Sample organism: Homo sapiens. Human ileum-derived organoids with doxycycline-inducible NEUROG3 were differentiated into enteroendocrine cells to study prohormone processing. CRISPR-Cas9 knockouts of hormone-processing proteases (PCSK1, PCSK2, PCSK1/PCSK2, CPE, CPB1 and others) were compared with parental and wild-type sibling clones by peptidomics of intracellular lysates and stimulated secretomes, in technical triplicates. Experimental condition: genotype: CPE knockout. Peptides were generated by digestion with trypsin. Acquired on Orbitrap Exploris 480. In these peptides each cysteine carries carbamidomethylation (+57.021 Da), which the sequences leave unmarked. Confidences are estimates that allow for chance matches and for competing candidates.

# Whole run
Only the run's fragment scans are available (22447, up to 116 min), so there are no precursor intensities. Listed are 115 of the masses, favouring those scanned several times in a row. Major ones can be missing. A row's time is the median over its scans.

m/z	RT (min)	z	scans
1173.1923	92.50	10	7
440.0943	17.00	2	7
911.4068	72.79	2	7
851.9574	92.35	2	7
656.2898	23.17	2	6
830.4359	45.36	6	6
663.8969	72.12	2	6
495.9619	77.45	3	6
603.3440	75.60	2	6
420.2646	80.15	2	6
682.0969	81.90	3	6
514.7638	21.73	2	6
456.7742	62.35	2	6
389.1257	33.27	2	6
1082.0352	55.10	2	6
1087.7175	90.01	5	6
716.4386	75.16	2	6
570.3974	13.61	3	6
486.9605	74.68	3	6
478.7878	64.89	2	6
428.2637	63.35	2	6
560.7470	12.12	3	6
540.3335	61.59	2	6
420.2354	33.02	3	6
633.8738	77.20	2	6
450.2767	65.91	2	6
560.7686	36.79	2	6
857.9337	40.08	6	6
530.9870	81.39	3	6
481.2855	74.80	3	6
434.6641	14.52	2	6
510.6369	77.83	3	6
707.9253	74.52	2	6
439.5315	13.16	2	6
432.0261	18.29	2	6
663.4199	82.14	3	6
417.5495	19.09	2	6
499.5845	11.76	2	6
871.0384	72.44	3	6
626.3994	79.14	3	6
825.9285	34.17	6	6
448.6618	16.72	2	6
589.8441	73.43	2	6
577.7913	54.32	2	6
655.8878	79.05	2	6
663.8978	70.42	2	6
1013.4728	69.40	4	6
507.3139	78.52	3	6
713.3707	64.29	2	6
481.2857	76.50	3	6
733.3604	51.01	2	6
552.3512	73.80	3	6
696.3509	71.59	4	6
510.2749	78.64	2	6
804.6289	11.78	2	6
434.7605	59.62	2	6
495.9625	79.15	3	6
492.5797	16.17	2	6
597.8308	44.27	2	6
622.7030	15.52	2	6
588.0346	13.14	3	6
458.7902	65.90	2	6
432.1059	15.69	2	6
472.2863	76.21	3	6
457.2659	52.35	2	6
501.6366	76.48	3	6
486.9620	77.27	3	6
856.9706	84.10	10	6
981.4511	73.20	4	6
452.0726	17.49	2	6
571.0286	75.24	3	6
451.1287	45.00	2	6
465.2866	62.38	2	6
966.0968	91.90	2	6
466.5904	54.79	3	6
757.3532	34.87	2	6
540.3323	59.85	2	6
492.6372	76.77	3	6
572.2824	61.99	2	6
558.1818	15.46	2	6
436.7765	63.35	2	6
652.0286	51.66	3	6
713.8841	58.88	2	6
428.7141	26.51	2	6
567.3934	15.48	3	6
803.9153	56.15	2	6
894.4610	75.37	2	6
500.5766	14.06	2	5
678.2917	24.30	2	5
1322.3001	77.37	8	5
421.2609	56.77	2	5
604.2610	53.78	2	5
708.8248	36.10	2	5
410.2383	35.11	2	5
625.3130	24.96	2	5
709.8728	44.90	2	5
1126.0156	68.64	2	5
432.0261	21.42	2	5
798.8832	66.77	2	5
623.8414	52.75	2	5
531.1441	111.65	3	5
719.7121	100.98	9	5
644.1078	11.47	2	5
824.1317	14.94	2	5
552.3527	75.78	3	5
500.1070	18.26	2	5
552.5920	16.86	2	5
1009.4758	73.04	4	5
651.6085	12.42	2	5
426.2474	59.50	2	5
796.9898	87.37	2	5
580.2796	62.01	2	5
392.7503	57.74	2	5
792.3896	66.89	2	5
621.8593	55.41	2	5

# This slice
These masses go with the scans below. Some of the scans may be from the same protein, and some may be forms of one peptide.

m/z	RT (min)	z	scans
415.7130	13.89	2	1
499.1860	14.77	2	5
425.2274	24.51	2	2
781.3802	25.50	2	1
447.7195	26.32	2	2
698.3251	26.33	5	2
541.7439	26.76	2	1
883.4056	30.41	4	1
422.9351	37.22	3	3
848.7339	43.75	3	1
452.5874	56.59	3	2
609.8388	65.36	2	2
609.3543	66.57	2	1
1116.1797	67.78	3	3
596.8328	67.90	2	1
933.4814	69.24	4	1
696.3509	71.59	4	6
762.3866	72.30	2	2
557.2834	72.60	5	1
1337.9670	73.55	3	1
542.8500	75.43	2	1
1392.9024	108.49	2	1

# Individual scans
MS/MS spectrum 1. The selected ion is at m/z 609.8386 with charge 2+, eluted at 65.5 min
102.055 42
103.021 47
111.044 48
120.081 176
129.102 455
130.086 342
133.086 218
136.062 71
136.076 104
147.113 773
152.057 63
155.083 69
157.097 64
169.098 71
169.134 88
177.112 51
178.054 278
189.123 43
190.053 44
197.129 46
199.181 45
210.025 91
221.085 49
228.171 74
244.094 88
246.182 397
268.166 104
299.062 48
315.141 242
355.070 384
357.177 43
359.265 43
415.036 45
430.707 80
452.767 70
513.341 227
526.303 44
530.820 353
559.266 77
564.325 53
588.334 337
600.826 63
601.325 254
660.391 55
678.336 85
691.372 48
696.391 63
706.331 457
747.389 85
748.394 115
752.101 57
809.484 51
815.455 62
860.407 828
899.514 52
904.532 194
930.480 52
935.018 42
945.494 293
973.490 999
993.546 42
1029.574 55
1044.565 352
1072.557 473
Peptide: [Carbamyl]-DRPFFPGLVK, probability 0.75
Protein: Nucleoside diphosphate kinase B (NME2, P22392) (or a close relative), if the peptide is right
Explained peaks:
- 120.081: imm(F)
- 129.102: y_1-H2O
- 130.086: y_1-NH3
- 147.113: y_1
- 155.083: internal PG
- 228.171: y_2-H2O
- 246.182: y_2
- 268.166: internal PGL
- 315.141: b_2
- 359.265: y_3
- 430.707: b_7(2+)
- 452.767: y_8(2+)
- 513.341: y_5
- 530.820: y_9(2+)
- 559.266: b_4
- 600.826: precursor-H2O(2+)
- 601.325: precursor-NH3(2+)
- 678.336: a_5
- 706.331: b_5
- 860.407: b_7
- 904.532: y_8
- 945.494: a_8
- 973.490: b_8
- 1044.565: a_9
- 1072.557: b_9

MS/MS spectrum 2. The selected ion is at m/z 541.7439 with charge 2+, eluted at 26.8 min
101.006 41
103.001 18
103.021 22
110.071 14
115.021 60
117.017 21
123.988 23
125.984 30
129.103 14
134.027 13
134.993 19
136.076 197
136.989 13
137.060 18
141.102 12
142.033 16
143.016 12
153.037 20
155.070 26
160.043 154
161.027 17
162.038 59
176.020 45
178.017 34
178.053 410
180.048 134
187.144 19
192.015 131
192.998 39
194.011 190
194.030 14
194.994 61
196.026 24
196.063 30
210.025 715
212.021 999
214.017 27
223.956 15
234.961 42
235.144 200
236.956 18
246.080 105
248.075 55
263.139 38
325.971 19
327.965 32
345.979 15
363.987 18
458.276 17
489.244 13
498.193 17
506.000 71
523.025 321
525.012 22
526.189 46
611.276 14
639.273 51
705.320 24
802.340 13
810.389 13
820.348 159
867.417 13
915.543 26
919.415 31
Peptide: YVDSEGHLY, probability 0.75
Protein: Caveolin-1 (CAV1, Q03135), if the peptide is right
Explained peaks:
- 110.071: imm(H)
- 136.076: imm(Y)
- 235.144: a_2
- 263.139: b_2
- 489.244: y_4
- 705.320: y_6
- 802.340: y_7-H2O
- 820.348: y_7
- 919.415: y_8

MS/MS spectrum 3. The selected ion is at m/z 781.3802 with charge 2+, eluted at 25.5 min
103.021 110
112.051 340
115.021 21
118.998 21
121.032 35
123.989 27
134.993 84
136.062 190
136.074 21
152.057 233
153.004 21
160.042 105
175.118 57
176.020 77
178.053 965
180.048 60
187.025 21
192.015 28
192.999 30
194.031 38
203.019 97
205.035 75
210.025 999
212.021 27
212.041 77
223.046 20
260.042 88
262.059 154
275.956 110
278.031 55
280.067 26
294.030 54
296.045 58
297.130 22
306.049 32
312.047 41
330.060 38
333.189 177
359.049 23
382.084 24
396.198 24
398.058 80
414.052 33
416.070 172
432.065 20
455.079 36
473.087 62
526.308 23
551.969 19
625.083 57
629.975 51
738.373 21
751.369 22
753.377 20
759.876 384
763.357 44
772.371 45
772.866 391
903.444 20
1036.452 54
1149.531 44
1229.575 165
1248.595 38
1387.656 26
Peptide: [Carbamyl]-NRVIGSGCNLDSAR, probability 0.35
Protein: L-lactate dehydrogenase A chain (LDHA, P00338) (or a close relative), if the peptide is right
Explained peaks:
- 175.118: y_1
- 297.130: b_2-NH3
- 333.189: y_3
- 396.198: b_3-NH3
- 526.308: b_4
- 772.371: precursor-H2O(2+)
- 772.866: precursor-NH3(2+)
- 1036.452: y_10
- 1149.531: y_11
- 1229.575: b_11
- 1248.595: y_12
- 1387.656: b_13

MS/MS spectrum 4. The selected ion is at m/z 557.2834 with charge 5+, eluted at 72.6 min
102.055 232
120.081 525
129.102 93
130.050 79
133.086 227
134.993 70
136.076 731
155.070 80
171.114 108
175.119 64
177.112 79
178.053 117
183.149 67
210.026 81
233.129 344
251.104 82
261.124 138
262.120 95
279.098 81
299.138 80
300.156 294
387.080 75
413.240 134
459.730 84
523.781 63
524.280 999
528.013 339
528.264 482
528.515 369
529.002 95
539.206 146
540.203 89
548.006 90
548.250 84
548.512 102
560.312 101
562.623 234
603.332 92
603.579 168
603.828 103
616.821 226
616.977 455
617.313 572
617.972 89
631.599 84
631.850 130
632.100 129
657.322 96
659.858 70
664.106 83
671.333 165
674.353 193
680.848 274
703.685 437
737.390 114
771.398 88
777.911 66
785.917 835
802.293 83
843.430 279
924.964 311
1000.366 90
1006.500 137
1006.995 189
Peptide: LGELFNPYYDPLQWKSSHFERR, probability 0.99
Protein: Secretogranin-1 (CHGB, P05060)
Explained peaks:
- 102.055: imm(E)
- 120.081: imm(F)
- 136.076: imm(Y)
- 171.114: b_2
- 175.119: y_1
- 233.129: internal PY-CO
- 251.104: internal YD-CO
- 261.124: internal PY
- 262.120: internal FN
- 279.098: internal YD
- 300.156: b_3
- 413.240: b_4
- 459.730: y_7(2+)
- 523.781: y_8(2+)
- 524.280: y_12(3+)
- 560.312: b_5
- 562.623: y_13(3+)
- 616.821: y_9(2+)
- 616.977: y_14(3+)
- 617.313: y_14(3+) 13C
- 657.322: b_6-NH3
- 671.333: y_15(3+)
- 674.353: b_6
- 680.848: y_10(2+)
- 703.685: y_16(3+)
- 737.390: y_11(2+)
- 771.398: b_7
- 785.917: y_12(2+)
- 843.430: y_13(2+)
- 924.964: y_14(2+)
- 1006.500: y_15(2+)
- 1006.995: y_15(2+) 13C

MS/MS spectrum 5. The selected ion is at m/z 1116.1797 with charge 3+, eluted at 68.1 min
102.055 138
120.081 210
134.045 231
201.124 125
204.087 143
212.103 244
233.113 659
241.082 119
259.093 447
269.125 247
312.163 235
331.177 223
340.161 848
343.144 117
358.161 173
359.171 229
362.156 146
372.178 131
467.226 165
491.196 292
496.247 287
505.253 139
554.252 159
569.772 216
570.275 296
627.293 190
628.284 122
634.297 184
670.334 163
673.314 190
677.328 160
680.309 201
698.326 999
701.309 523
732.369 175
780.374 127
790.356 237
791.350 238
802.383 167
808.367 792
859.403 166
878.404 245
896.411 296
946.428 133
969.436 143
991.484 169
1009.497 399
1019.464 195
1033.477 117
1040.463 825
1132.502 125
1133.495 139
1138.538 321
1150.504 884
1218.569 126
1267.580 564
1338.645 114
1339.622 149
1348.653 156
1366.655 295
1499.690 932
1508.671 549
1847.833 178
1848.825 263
Peptide: LYQSAGGMPGGMPGGFPGGGAPPSGGASSGPTIEEVD, probability 0.90
Protein: Heat shock cognate 71 kDa protein (HSPA8, P11142)
Explained peaks:
- 102.055: imm(E)
- 120.081: imm(F)
- 134.045: y_1
- 212.103: internal PGG
- 233.113: y_2
- 269.125: internal PGGG
- 340.161: internal PGGGA
- 343.144: internal GGMP
- 358.161: internal EEV
- 359.171: internal PGGF
- 362.156: y_3
- 372.178: internal IEE
- 467.226: internal PPSGGA
- 491.196: y_4
- 570.275: internal PTIEE
- 677.328: b_7
- 780.374: a_8
- 790.356: b_8-H2O
- 802.383: y_7
- 808.367: b_8
- 859.403: y_8
- 946.428: y_9
- 1019.464: b_11
- 1033.477: y_10
- 1132.502: b_12-H2O
- 1133.495: b_12-H2O 13C
- 1150.504: b_12
- 1499.690: y_16
- 1508.671: b_16
- 1847.833: b_21
- 1848.825: b_21 13C

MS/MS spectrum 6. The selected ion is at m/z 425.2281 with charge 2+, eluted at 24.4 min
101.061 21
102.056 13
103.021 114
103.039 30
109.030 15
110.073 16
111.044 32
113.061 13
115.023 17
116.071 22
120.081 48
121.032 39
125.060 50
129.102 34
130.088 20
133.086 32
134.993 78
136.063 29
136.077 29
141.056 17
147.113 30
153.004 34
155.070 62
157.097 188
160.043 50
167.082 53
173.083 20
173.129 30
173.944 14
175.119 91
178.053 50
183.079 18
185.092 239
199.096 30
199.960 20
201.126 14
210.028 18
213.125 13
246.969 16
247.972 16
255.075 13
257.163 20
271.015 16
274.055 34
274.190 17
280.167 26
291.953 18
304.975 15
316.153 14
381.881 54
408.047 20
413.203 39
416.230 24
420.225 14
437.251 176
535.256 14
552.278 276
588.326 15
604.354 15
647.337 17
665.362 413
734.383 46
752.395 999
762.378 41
Peptide: PSIDYVR, probability 0.99
Protein: LanC-like protein 2 (LANCL2, Q9NS86)
Explained peaks:
- 136.077: imm(Y)
- 157.097: a_2
- 167.082: b_2-H2O
- 175.119: y_1
- 185.092: b_2
- 257.163: y_2-NH3
- 274.190: y_2
- 280.167: b_3-H2O
- 316.153: internal SID
- 413.203: b_4
- 420.225: y_3-NH3
- 437.251: y_3
- 535.256: y_4-NH3
- 552.278: y_4
- 665.362: y_5
- 734.383: y_6-H2O
- 752.395: y_6

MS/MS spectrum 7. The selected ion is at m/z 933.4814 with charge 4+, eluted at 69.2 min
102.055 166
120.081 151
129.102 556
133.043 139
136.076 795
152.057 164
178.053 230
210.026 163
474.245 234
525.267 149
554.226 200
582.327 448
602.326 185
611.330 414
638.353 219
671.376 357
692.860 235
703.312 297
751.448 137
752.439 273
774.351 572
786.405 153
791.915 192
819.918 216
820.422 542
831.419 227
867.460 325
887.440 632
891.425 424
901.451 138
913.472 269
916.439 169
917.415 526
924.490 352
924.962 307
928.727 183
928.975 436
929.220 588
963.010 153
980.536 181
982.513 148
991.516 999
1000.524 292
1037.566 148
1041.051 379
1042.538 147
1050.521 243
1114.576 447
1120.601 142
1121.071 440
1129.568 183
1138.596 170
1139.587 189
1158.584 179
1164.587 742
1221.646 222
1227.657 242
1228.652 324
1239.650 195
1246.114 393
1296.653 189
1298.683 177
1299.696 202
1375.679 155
Peptide: no confident match

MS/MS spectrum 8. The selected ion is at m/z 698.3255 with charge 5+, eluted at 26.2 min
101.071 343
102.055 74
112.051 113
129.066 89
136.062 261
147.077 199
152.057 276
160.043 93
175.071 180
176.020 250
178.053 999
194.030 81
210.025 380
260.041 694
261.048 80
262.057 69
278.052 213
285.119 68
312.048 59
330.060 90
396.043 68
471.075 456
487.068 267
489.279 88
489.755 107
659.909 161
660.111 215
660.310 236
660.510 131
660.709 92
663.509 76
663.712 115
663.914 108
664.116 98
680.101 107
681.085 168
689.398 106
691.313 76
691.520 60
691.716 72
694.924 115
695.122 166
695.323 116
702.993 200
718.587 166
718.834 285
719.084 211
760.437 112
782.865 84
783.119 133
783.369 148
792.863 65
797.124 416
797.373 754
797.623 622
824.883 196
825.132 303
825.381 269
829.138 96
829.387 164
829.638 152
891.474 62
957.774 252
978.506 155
Peptide: SSQGGSLPSEEKGHPQEESEESNVSMASLGEKR, probability 0.90
Protein: Secretogranin-1 (CHGB, P05060)
Explained peaks:
- 101.071: imm(Q)
- 102.055: imm(E)
- 147.077: a_2
- 175.071: b_2
- 285.119: b_3-H2O
- 489.279: y_4
- 489.755: y_9(2+)
- 663.509: y_31(5+)
- 663.712: y_31(5+) 13C
- 663.914: y_31(5+) 13C2
- 664.116: y_31(5+) 13C3
- 689.398: y_6
- 694.924: precursor-NH3(5+)
- 695.122: precursor-NH3(5+) 13C
- 695.323: precursor-NH3(5+) 13C2
- 702.993: y_19(3+)
- 760.437: y_7
- 783.369: b_9-H2O
- 891.474: y_8
- 957.774: y_26(3+)
- 978.506: y_9

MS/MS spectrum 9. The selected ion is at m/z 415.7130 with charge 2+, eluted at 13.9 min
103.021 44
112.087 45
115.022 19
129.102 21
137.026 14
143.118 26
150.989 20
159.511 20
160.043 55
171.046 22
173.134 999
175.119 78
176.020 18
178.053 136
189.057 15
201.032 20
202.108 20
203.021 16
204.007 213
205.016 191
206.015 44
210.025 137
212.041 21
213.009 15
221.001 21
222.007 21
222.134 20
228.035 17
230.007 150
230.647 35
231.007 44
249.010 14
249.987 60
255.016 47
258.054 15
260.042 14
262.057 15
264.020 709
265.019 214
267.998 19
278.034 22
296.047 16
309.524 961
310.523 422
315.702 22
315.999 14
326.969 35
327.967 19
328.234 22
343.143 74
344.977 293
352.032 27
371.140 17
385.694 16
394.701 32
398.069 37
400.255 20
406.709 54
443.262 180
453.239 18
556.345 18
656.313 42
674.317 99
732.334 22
Peptide: not identified

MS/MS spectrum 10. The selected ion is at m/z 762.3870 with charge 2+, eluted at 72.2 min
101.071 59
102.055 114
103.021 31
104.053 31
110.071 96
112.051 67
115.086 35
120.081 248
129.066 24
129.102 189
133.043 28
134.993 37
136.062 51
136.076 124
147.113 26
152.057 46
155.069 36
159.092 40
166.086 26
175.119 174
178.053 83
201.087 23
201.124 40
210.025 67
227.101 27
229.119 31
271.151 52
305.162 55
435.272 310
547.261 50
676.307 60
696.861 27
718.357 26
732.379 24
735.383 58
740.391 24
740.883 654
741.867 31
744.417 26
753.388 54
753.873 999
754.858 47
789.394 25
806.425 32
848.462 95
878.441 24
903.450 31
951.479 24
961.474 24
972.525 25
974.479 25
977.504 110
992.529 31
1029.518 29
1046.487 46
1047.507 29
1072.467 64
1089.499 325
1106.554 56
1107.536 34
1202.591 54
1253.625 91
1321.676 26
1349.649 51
Peptide: [Carbamyl]-ARFEELNADLFR, probability 0.70
Protein: Heat shock cognate 71 kDa protein (HSPA8, P11142) (or a close relative), if the peptide is right
Explained peaks:
- 102.055: imm(E)
- 120.081: imm(F)
- 175.119: y_1
- 201.124: internal DL-CO
- 229.119: internal DL
- 271.151: b_2
- 305.162: y_2-NH3
- 435.272: y_3
- 547.261: b_4
- 676.307: b_5
- 696.861: y_11-NH3(2+)
- 718.357: y_6-NH3
- 735.383: y_6
- 753.388: precursor-H2O(2+)
- 753.873: precursor-NH3(2+)
- 789.394: b_6
- 848.462: y_7
- 974.479: b_8
- 977.504: y_8
- 1072.467: b_9-NH3
- 1089.499: b_9
- 1106.554: y_9
- 1202.591: b_10
- 1253.625: y_10
- 1349.649: b_11

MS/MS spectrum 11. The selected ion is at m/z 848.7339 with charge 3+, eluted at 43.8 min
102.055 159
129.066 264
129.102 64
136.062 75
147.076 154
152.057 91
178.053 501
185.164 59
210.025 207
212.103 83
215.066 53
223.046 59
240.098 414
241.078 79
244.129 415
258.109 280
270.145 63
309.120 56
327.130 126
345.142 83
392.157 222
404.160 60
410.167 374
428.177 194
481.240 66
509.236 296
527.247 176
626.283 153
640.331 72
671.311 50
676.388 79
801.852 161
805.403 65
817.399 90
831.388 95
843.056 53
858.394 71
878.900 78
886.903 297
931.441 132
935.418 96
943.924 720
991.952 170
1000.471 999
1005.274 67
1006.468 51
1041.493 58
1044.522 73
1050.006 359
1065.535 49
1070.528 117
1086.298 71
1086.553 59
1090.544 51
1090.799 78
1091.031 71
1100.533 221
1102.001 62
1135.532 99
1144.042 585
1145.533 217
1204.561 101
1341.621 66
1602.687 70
Peptide: no peptide assigned

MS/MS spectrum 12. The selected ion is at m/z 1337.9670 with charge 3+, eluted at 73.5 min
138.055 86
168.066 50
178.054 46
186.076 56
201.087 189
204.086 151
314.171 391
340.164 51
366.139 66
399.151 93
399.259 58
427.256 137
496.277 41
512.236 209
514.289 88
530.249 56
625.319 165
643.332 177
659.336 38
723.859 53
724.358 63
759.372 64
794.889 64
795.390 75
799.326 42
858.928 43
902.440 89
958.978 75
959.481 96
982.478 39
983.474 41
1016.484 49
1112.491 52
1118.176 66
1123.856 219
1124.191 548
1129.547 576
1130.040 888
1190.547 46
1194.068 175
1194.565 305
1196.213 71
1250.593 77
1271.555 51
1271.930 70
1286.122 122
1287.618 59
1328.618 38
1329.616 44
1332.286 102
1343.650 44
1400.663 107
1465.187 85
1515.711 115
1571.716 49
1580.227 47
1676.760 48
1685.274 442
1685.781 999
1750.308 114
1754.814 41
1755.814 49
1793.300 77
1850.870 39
Peptide: AELLSEPNQTENDALEPEDLSQAAEQDEMRLELQR, probability 0.99
Protein: Somatostatin (SST, P61278)
Explained peaks:
- 201.087: b_2
- 314.171: b_3
- 340.164: internal PNQ
- 399.259: a_4
- 427.256: b_4
- 496.277: b_5-H2O
- 514.289: b_5
- 625.319: b_6-H2O
- 643.332: b_6
- 659.336: y_10(2+)
- 723.859: y_11(2+)
- 724.358: y_11(2+) 13C
- 759.372: y_12(2+)
- 794.889: y_13(2+)
- 795.390: y_13(2+) 13C
- 858.928: y_14(2+)
- 902.440: y_15(2+)
- 958.978: y_16(2+)
- 959.481: y_16(2+) 13C
- 982.478: b_9
- 983.474: b_9 13C
- 1016.484: y_17(2+)
- 1129.547: y_19(2+)
- 1130.040: y_19(2+) 13C
- 1194.068: y_20(2+)
- 1194.565: b_11-H2O
- 1250.593: y_21(2+)
- 1286.122: y_22(2+)
- 1332.286: precursor-NH3(3+)
- 1343.650: y_23(2+)
- 1400.663: y_24(2+)
- 1465.187: y_25(2+)
- 1515.711: y_26(2+)
- 1676.760: y_29-NH3(2+)
- 1685.274: y_29(2+)
- 1685.781: y_29(2+) 13C
- 1754.814: b_16
- 1755.814: b_16 13C
- 1793.300: y_31(2+)

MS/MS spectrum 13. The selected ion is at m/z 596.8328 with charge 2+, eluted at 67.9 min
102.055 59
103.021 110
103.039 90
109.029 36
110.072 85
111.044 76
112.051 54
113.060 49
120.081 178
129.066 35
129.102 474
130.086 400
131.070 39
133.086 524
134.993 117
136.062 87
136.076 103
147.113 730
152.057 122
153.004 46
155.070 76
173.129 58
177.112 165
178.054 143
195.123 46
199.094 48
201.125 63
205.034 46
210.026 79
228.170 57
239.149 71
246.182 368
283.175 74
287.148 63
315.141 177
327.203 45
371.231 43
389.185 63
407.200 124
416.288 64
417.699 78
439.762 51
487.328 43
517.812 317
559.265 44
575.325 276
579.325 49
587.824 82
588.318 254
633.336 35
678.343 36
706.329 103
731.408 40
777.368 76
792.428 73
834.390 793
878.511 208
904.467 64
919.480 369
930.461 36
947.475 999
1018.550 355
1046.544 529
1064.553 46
Peptide: [Carbamyl]-DRPFFAGLVK, probability 0.65
Protein: a variant or close relative of Nucleoside diphosphate kinase B (NME2, P22392), if the peptide is right
Explained peaks:
- 120.081: imm(F)
- 129.066: internal AG
- 129.102: y_1-H2O
- 130.086: y_1-NH3
- 147.113: y_1
- 228.170: y_2-H2O
- 246.182: y_2
- 287.148: a_2
- 315.141: b_2
- 389.185: b_6(2+)
- 416.288: y_4
- 417.699: b_7(2+)
- 439.762: y_8(2+)
- 487.328: y_5
- 517.812: y_9(2+)
- 559.265: b_4
- 587.824: precursor-H2O(2+)
- 588.318: precursor-NH3(2+)
- 633.336: internal PFFAGL
- 706.329: b_5
- 777.368: b_6
- 834.390: b_7
- 878.511: y_8
- 919.480: a_8
- 947.475: b_8
- 1018.550: a_9
- 1046.544: b_9

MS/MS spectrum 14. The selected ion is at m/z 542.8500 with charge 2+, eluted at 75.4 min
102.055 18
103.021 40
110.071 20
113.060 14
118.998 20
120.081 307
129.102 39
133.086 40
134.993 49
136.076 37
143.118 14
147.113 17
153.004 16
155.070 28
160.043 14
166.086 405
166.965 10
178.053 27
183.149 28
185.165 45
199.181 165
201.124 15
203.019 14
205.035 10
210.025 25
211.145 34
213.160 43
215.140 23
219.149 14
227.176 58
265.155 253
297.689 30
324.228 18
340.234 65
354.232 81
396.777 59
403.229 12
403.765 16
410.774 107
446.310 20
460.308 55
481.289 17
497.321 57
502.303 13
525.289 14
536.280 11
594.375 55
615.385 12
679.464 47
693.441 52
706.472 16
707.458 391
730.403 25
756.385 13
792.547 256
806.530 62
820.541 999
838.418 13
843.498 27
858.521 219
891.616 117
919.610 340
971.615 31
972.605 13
Peptide: LINRPIIVF, probability 0.99
Protein: Fascin (FSCN1, Q16658)
Explained peaks:
- 120.081: imm(F)
- 166.086: y_1
- 183.149: internal PI-CO
- 185.165: internal IV-CO
- 199.181: a_2
- 211.145: internal PI
- 213.160: internal IV
- 227.176: b_2
- 265.155: y_2
- 297.689: b_5(2+)
- 324.228: internal PII
- 354.232: b_6(2+)
- 410.774: b_7(2+)
- 460.308: b_8(2+)
- 481.289: internal INRP
- 497.321: b_4
- 594.375: b_5
- 679.464: a_6
- 707.458: b_6
- 792.547: a_7
- 820.541: b_7
- 858.521: y_7
- 891.616: a_8
- 919.610: b_8

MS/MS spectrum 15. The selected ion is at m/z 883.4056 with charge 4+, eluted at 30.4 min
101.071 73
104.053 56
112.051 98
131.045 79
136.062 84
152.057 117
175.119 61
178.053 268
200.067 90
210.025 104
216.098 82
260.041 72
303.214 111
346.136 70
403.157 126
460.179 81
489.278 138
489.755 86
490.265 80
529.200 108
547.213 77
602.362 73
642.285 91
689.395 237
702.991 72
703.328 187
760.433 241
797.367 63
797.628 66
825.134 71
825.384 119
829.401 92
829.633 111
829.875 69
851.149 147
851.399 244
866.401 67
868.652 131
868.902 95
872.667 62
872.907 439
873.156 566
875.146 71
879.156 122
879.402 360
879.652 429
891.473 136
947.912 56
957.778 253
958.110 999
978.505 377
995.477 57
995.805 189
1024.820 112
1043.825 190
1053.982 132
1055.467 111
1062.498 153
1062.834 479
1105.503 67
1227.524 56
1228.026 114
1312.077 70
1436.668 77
Relative to scan 8, the neutral mass is about 43.00 Da heavier. Recurring here: that scan's y_4, y_6, y_7, y_8, y_9, y_9(2+), y_19(3+) and y_26(3+).
Peptide: [Carbamyl]-SSQGGSLPSEEKGHPQEESEESNVSMASLGEKR, probability 0.90
Protein: Secretogranin-1 (CHGB, P05060)
Explained peaks:
- 101.071: imm(Q)
- 104.053: imm(M)
- 131.045: b_1
- 175.119: y_1
- 200.067: b_2-H2O
- 303.214: y_2
- 346.136: b_3
- 403.157: b_4
- 460.179: b_5
- 489.278: y_4
- 489.755: y_9(2+)
- 529.200: b_6-H2O
- 547.213: b_6
- 602.362: y_5
- 642.285: b_7-H2O
- 689.395: y_6
- 702.991: y_19(3+)
- 760.433: y_7
- 825.384: b_16(2+)
- 879.156: precursor-NH3(4+)
- 879.402: precursor-NH3(4+) 13C
- 879.652: precursor-NH3(4+) 13C2
- 891.473: y_8
- 957.778: y_26(3+)
- 978.505: y_9
- 995.477: y_27(3+)
- 995.805: y_27(3+) 13C
- 1053.982: y_19(2+)
- 1062.498: y_30(3+)
- 1062.834: y_30(3+) 13C
- 1227.524: b_23(2+)
- 1228.026: b_23(2+) 13C

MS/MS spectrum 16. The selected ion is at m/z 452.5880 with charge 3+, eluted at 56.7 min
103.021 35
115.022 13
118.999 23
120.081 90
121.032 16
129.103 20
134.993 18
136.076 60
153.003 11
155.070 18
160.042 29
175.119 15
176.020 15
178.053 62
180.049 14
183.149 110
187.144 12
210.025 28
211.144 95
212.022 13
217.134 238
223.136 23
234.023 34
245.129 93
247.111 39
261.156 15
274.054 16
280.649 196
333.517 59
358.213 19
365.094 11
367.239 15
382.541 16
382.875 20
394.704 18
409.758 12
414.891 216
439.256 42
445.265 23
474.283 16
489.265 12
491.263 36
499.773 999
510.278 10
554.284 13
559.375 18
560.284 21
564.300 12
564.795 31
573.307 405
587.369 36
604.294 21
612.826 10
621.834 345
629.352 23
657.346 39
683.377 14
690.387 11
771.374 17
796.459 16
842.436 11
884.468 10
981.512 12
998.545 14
Peptide: LPFPIIDDRNR, probability 0.99
Protein: Peroxiredoxin-6 (PRDX6, P30041)
Explained peaks:
- 120.081: imm(F)
- 175.119: y_1
- 183.149: a_2
- 211.144: b_2
- 217.134: internal PF-CO
- 223.136: y_3(2+)
- 245.129: internal PF
- 280.649: y_4(2+)
- 333.517: y_8(3+)
- 358.213: b_3
- 382.541: y_9(3+)
- 382.875: y_9(3+) 13C
- 394.704: y_6(2+)
- 414.891: y_10(3+)
- 439.256: internal PIID
- 445.265: y_3
- 491.263: y_8-NH3(2+)
- 499.773: y_8(2+)
- 554.284: internal PIIDD
- 560.284: y_4
- 564.300: y_9-H2O(2+)
- 564.795: y_9-NH3(2+)
- 573.307: y_9(2+)
- 612.826: y_10-H2O(2+)
- 621.834: y_10(2+)
- 683.377: internal PFPIID
- 771.374: y_6-NH3
- 796.459: b_7
- 981.512: y_8-NH3
- 998.545: y_8

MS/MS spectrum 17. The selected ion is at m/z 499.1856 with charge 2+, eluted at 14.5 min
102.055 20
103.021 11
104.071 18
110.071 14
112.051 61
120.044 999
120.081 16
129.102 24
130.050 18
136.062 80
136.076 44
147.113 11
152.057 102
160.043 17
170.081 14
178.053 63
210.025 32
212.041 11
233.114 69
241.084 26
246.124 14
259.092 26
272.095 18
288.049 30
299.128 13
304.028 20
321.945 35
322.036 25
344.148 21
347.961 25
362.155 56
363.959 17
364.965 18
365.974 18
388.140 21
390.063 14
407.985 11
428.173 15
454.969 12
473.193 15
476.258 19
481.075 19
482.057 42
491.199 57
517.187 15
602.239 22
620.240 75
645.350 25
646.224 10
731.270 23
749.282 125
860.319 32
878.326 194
Peptide: no peptide assigned

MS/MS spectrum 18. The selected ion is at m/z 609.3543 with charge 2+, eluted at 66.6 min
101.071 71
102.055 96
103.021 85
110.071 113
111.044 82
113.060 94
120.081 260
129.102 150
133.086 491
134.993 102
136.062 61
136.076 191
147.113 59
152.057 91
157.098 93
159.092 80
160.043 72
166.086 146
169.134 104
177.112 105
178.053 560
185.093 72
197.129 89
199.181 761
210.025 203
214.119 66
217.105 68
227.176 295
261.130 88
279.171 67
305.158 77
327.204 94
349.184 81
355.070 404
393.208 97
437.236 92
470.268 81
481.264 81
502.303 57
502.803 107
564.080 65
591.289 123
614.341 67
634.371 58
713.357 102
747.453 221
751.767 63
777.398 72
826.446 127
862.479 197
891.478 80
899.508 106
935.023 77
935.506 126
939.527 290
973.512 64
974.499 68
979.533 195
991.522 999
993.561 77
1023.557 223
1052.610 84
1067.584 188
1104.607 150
Peptide: IIEDLRAQIF, probability 0.99
Protein: Keratin, type I cytoskeletal 18 (KRT18, P05783) (or a close relative)
Explained peaks:
- 101.071: imm(Q)
- 102.055: imm(E)
- 120.081: imm(F)
- 166.086: y_1
- 199.181: a_2
- 227.176: b_2
- 279.171: y_2
- 470.268: b_8(2+)
- 634.371: y_5
- 747.453: y_6
- 862.479: y_7
- 939.527: b_8
- 973.512: y_8-H2O
- 974.499: y_8-NH3
- 991.522: y_8
- 1052.610: b_9
- 1104.607: y_9

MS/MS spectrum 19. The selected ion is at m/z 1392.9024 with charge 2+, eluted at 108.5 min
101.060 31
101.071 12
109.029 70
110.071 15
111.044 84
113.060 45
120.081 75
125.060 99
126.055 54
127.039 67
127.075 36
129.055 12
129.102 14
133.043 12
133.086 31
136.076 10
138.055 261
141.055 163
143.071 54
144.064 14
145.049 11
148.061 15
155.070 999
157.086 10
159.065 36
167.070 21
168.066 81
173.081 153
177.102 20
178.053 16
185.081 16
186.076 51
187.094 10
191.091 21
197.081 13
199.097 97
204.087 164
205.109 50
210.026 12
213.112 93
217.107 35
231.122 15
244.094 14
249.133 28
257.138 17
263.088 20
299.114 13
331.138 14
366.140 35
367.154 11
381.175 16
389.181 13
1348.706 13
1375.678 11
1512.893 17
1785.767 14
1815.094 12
Peptide: no reliable match

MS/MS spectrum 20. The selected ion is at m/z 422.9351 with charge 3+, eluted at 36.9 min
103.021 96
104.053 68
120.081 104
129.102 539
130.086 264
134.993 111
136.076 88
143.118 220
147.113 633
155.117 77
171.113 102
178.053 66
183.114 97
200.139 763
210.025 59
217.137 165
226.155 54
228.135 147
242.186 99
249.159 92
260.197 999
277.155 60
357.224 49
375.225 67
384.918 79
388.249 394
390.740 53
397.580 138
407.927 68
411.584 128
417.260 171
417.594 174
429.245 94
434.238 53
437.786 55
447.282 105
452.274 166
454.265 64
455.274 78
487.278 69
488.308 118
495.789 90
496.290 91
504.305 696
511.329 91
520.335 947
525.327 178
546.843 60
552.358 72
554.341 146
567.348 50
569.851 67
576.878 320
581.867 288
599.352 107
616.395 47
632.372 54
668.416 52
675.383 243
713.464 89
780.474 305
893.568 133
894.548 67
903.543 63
Peptide: NLARVPKLDLK, probability 0.99
Protein: Secretogranin-1 (CHGB, P05060)
Explained peaks:
- 129.102: y_1-H2O
- 130.086: y_1-NH3
- 147.113: y_1
- 200.139: a_2
- 226.155: internal PK
- 228.135: b_2
- 242.186: y_2-H2O
- 260.197: y_2
- 375.225: y_3
- 384.918: y_10(3+)
- 417.260: precursor-NH3(3+)
- 417.594: precursor-NH3(3+) 13C
- 437.786: b_8-H2O(2+)
- 454.265: internal PKLD
- 455.274: b_4
- 488.308: y_4
- 495.789: b_9-NH3(2+)
- 496.290: b_9-NH3(2+) 13C
- 504.305: b_9(2+)
- 511.329: y_9-H2O(2+)
- 520.335: y_9(2+)
- 554.341: b_5
- 567.348: internal PKLDL
- 576.878: y_10(2+)

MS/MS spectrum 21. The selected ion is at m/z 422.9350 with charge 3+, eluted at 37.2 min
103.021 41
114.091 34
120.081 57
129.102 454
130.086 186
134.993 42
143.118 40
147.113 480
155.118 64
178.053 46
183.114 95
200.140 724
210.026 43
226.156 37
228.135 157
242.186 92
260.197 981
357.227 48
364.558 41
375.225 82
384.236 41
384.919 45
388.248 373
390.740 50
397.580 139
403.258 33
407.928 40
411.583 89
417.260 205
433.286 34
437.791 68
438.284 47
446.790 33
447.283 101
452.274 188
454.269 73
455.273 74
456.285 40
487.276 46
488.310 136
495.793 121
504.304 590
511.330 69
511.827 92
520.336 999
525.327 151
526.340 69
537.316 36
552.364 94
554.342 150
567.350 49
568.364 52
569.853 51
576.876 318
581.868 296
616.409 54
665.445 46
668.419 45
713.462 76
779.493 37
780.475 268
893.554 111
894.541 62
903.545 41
The same precursor as scan 20 and at about the same time. Shared peaks include scan 20's b_9(2+), y_1, y_2, y_3, y_4, y_9(2+), y_10(2+) and y_10(3+).
Peptide: NLARVPKLDLK, probability 0.99
Protein: Secretogranin-1 (CHGB, P05060)
Explained peaks:
- 129.102: y_1-H2O
- 130.086: y_1-NH3
- 147.113: y_1
- 200.140: a_2
- 226.156: internal PK
- 228.135: b_2
- 242.186: y_2-H2O
- 260.197: y_2
- 357.227: y_6(2+)
- 375.225: y_3
- 384.919: y_10(3+)
- 417.260: precursor-NH3(3+)
- 437.791: b_8-H2O(2+)
- 446.790: b_8(2+)
- 454.269: internal PKLD
- 455.273: b_4
- 488.310: y_4
- 495.793: b_9-NH3(2+)
- 504.304: b_9(2+)
- 511.330: y_9-H2O(2+)
- 511.827: y_9-NH3(2+)
- 520.336: y_9(2+)
- 537.316: b_5-NH3
- 554.342: b_5
- 567.350: internal PKLDL
- 568.364: y_10-NH3(2+)
- 576.876: y_10(2+)
- 616.409: y_5
- 713.462: y_6
- 779.493: b_7

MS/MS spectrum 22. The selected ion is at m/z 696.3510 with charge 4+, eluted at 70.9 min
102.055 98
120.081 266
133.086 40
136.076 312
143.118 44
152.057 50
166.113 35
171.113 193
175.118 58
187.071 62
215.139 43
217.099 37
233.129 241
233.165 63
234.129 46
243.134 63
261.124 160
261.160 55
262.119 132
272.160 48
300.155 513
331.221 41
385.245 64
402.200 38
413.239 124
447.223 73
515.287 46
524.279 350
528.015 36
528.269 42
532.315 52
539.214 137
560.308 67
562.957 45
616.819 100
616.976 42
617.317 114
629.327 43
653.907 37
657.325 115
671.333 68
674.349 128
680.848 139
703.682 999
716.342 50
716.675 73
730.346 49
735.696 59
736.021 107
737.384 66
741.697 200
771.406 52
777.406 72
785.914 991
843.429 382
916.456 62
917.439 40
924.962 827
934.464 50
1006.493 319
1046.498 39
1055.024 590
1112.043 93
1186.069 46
Same neutral mass as scan 4, in a different charge state, but 2 min earlier. Recurring here: scan 4's y_12(2+), y_12(3+), y_13(2+), y_14(2+), y_14(3+), y_15(2+), y_15(3+) and y_16(3+).
Peptide: LGELFNPYYDPLQWKSSHFERR, probability 0.99
Protein: Secretogranin-1 (CHGB, P05060)
Explained peaks:
- 102.055: imm(E)
- 120.081: imm(F)
- 136.076: imm(Y)
- 143.118: a_2
- 166.113: y_2(2+)
- 171.113: b_2
- 175.118: y_1
- 187.071: internal GE
- 215.139: internal EL-CO
- 233.129: internal PY-CO
- 233.165: internal LF-CO
- 243.134: internal EL
- 261.124: internal PY
- 261.160: internal LF
- 262.119: internal FN
- 272.160: a_3
- 300.155: b_3
- 331.221: y_2
- 385.245: a_4
- 413.239: b_4
- 447.223: internal GELF
- 524.279: y_12(3+)
- 532.315: a_5
- 539.214: internal PYYD
- 560.308: b_5
- 616.819: y_9(2+)
- 616.976: y_14(3+)
- 617.317: y_9(2+) 13C
- 657.325: b_6-NH3
- 671.333: y_15(3+)
- 674.349: b_6
- 680.848: y_10(2+)
- 703.682: y_16(3+)
- 737.384: y_11(2+)
- 741.697: y_17(3+)
- 771.406: b_7
- 777.406: y_12-NH3(2+)
- 785.914: y_12(2+)
- 843.429: y_13(2+)
- 916.456: b_8-H2O
- 917.439: b_8-NH3
- 924.962: y_14(2+)
- 934.464: b_8
- 1006.493: y_15(2+)
- 1046.498: y_16-NH3(2+)
- 1055.024: y_16(2+)
- 1112.043: y_17(2+)

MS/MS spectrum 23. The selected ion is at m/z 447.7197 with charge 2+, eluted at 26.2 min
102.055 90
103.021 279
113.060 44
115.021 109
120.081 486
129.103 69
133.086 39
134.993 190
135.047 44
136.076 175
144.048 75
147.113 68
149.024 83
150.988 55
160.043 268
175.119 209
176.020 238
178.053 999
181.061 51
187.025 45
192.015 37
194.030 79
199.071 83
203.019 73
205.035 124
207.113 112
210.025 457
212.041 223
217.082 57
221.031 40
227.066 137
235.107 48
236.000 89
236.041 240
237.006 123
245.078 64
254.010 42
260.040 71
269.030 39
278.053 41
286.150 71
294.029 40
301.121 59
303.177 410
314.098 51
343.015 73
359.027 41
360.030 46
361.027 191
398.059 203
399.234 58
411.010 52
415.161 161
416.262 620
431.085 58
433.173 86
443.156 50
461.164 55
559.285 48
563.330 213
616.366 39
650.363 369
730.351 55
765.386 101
Peptide: EDSFLQR, probability 0.99
Protein: Epidermal growth factor receptor (EGFR, P00533)
Explained peaks:
- 102.055: a_1
- 120.081: imm(F)
- 175.119: y_1
- 217.082: a_2
- 227.066: b_2-H2O
- 245.078: b_2
- 286.150: y_2-NH3
- 303.177: y_2
- 314.098: b_3-H2O
- 399.234: y_3-NH3
- 416.262: y_3
- 461.164: b_4-H2O
- 563.330: y_4
- 650.363: y_5
- 765.386: y_6

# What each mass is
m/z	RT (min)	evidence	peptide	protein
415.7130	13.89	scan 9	not assigned	-
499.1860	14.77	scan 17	not assigned	-
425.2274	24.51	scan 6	PSIDYVR	LANCL2
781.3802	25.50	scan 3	[Carbamyl]-NRVIGSGCNLDSAR (only a guess)	LDHA (or a close relative), if the peptide is right
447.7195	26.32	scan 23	EDSFLQR	EGFR
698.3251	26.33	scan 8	SSQGGSLPSEEKGHPQEESEESNVSMASLGEKR	CHGB
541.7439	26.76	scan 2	YVDSEGHLY (uncertain)	CAV1, if the peptide is right
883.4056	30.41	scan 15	[Carbamyl]-SSQGGSLPSEEKGHPQEESEESNVSMASLGEKR	CHGB
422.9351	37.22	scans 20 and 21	NLARVPKLDLK	CHGB
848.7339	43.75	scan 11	not assigned	-
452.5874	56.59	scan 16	LPFPIIDDRNR	PRDX6
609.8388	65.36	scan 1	[Carbamyl]-DRPFFPGLVK (uncertain)	NME2 (or a close relative), if the peptide is right
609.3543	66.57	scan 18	IIEDLRAQIF	KRT18 (or a close relative)
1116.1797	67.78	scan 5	LYQSAGGMPGGMPGGFPGGGAPPSGGASSGPTIEEVD	HSPA8
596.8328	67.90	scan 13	[Carbamyl]-DRPFFAGLVK (uncertain)	a variant or close relative of NME2, if the peptide is right
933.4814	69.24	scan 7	not assigned	-
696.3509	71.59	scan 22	LGELFNPYYDPLQWKSSHFERR	CHGB
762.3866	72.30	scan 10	[Carbamyl]-ARFEELNADLFR (uncertain)	HSPA8 (or a close relative), if the peptide is right
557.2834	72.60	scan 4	LGELFNPYYDPLQWKSSHFERR	CHGB
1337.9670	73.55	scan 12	AELLSEPNQTENDALEPEDLSQAAEQDEMRLELQR	SST
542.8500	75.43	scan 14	LINRPIIVF	FSCN1
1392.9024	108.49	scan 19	not assigned	-

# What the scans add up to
- Scans 4, 8, 15, 20, 21 and 22: 3 peptides of Secretogranin-1 (CHGB, P05060). These scans cover residues 293-325, 518-539 and 588-598 of its 677 residues.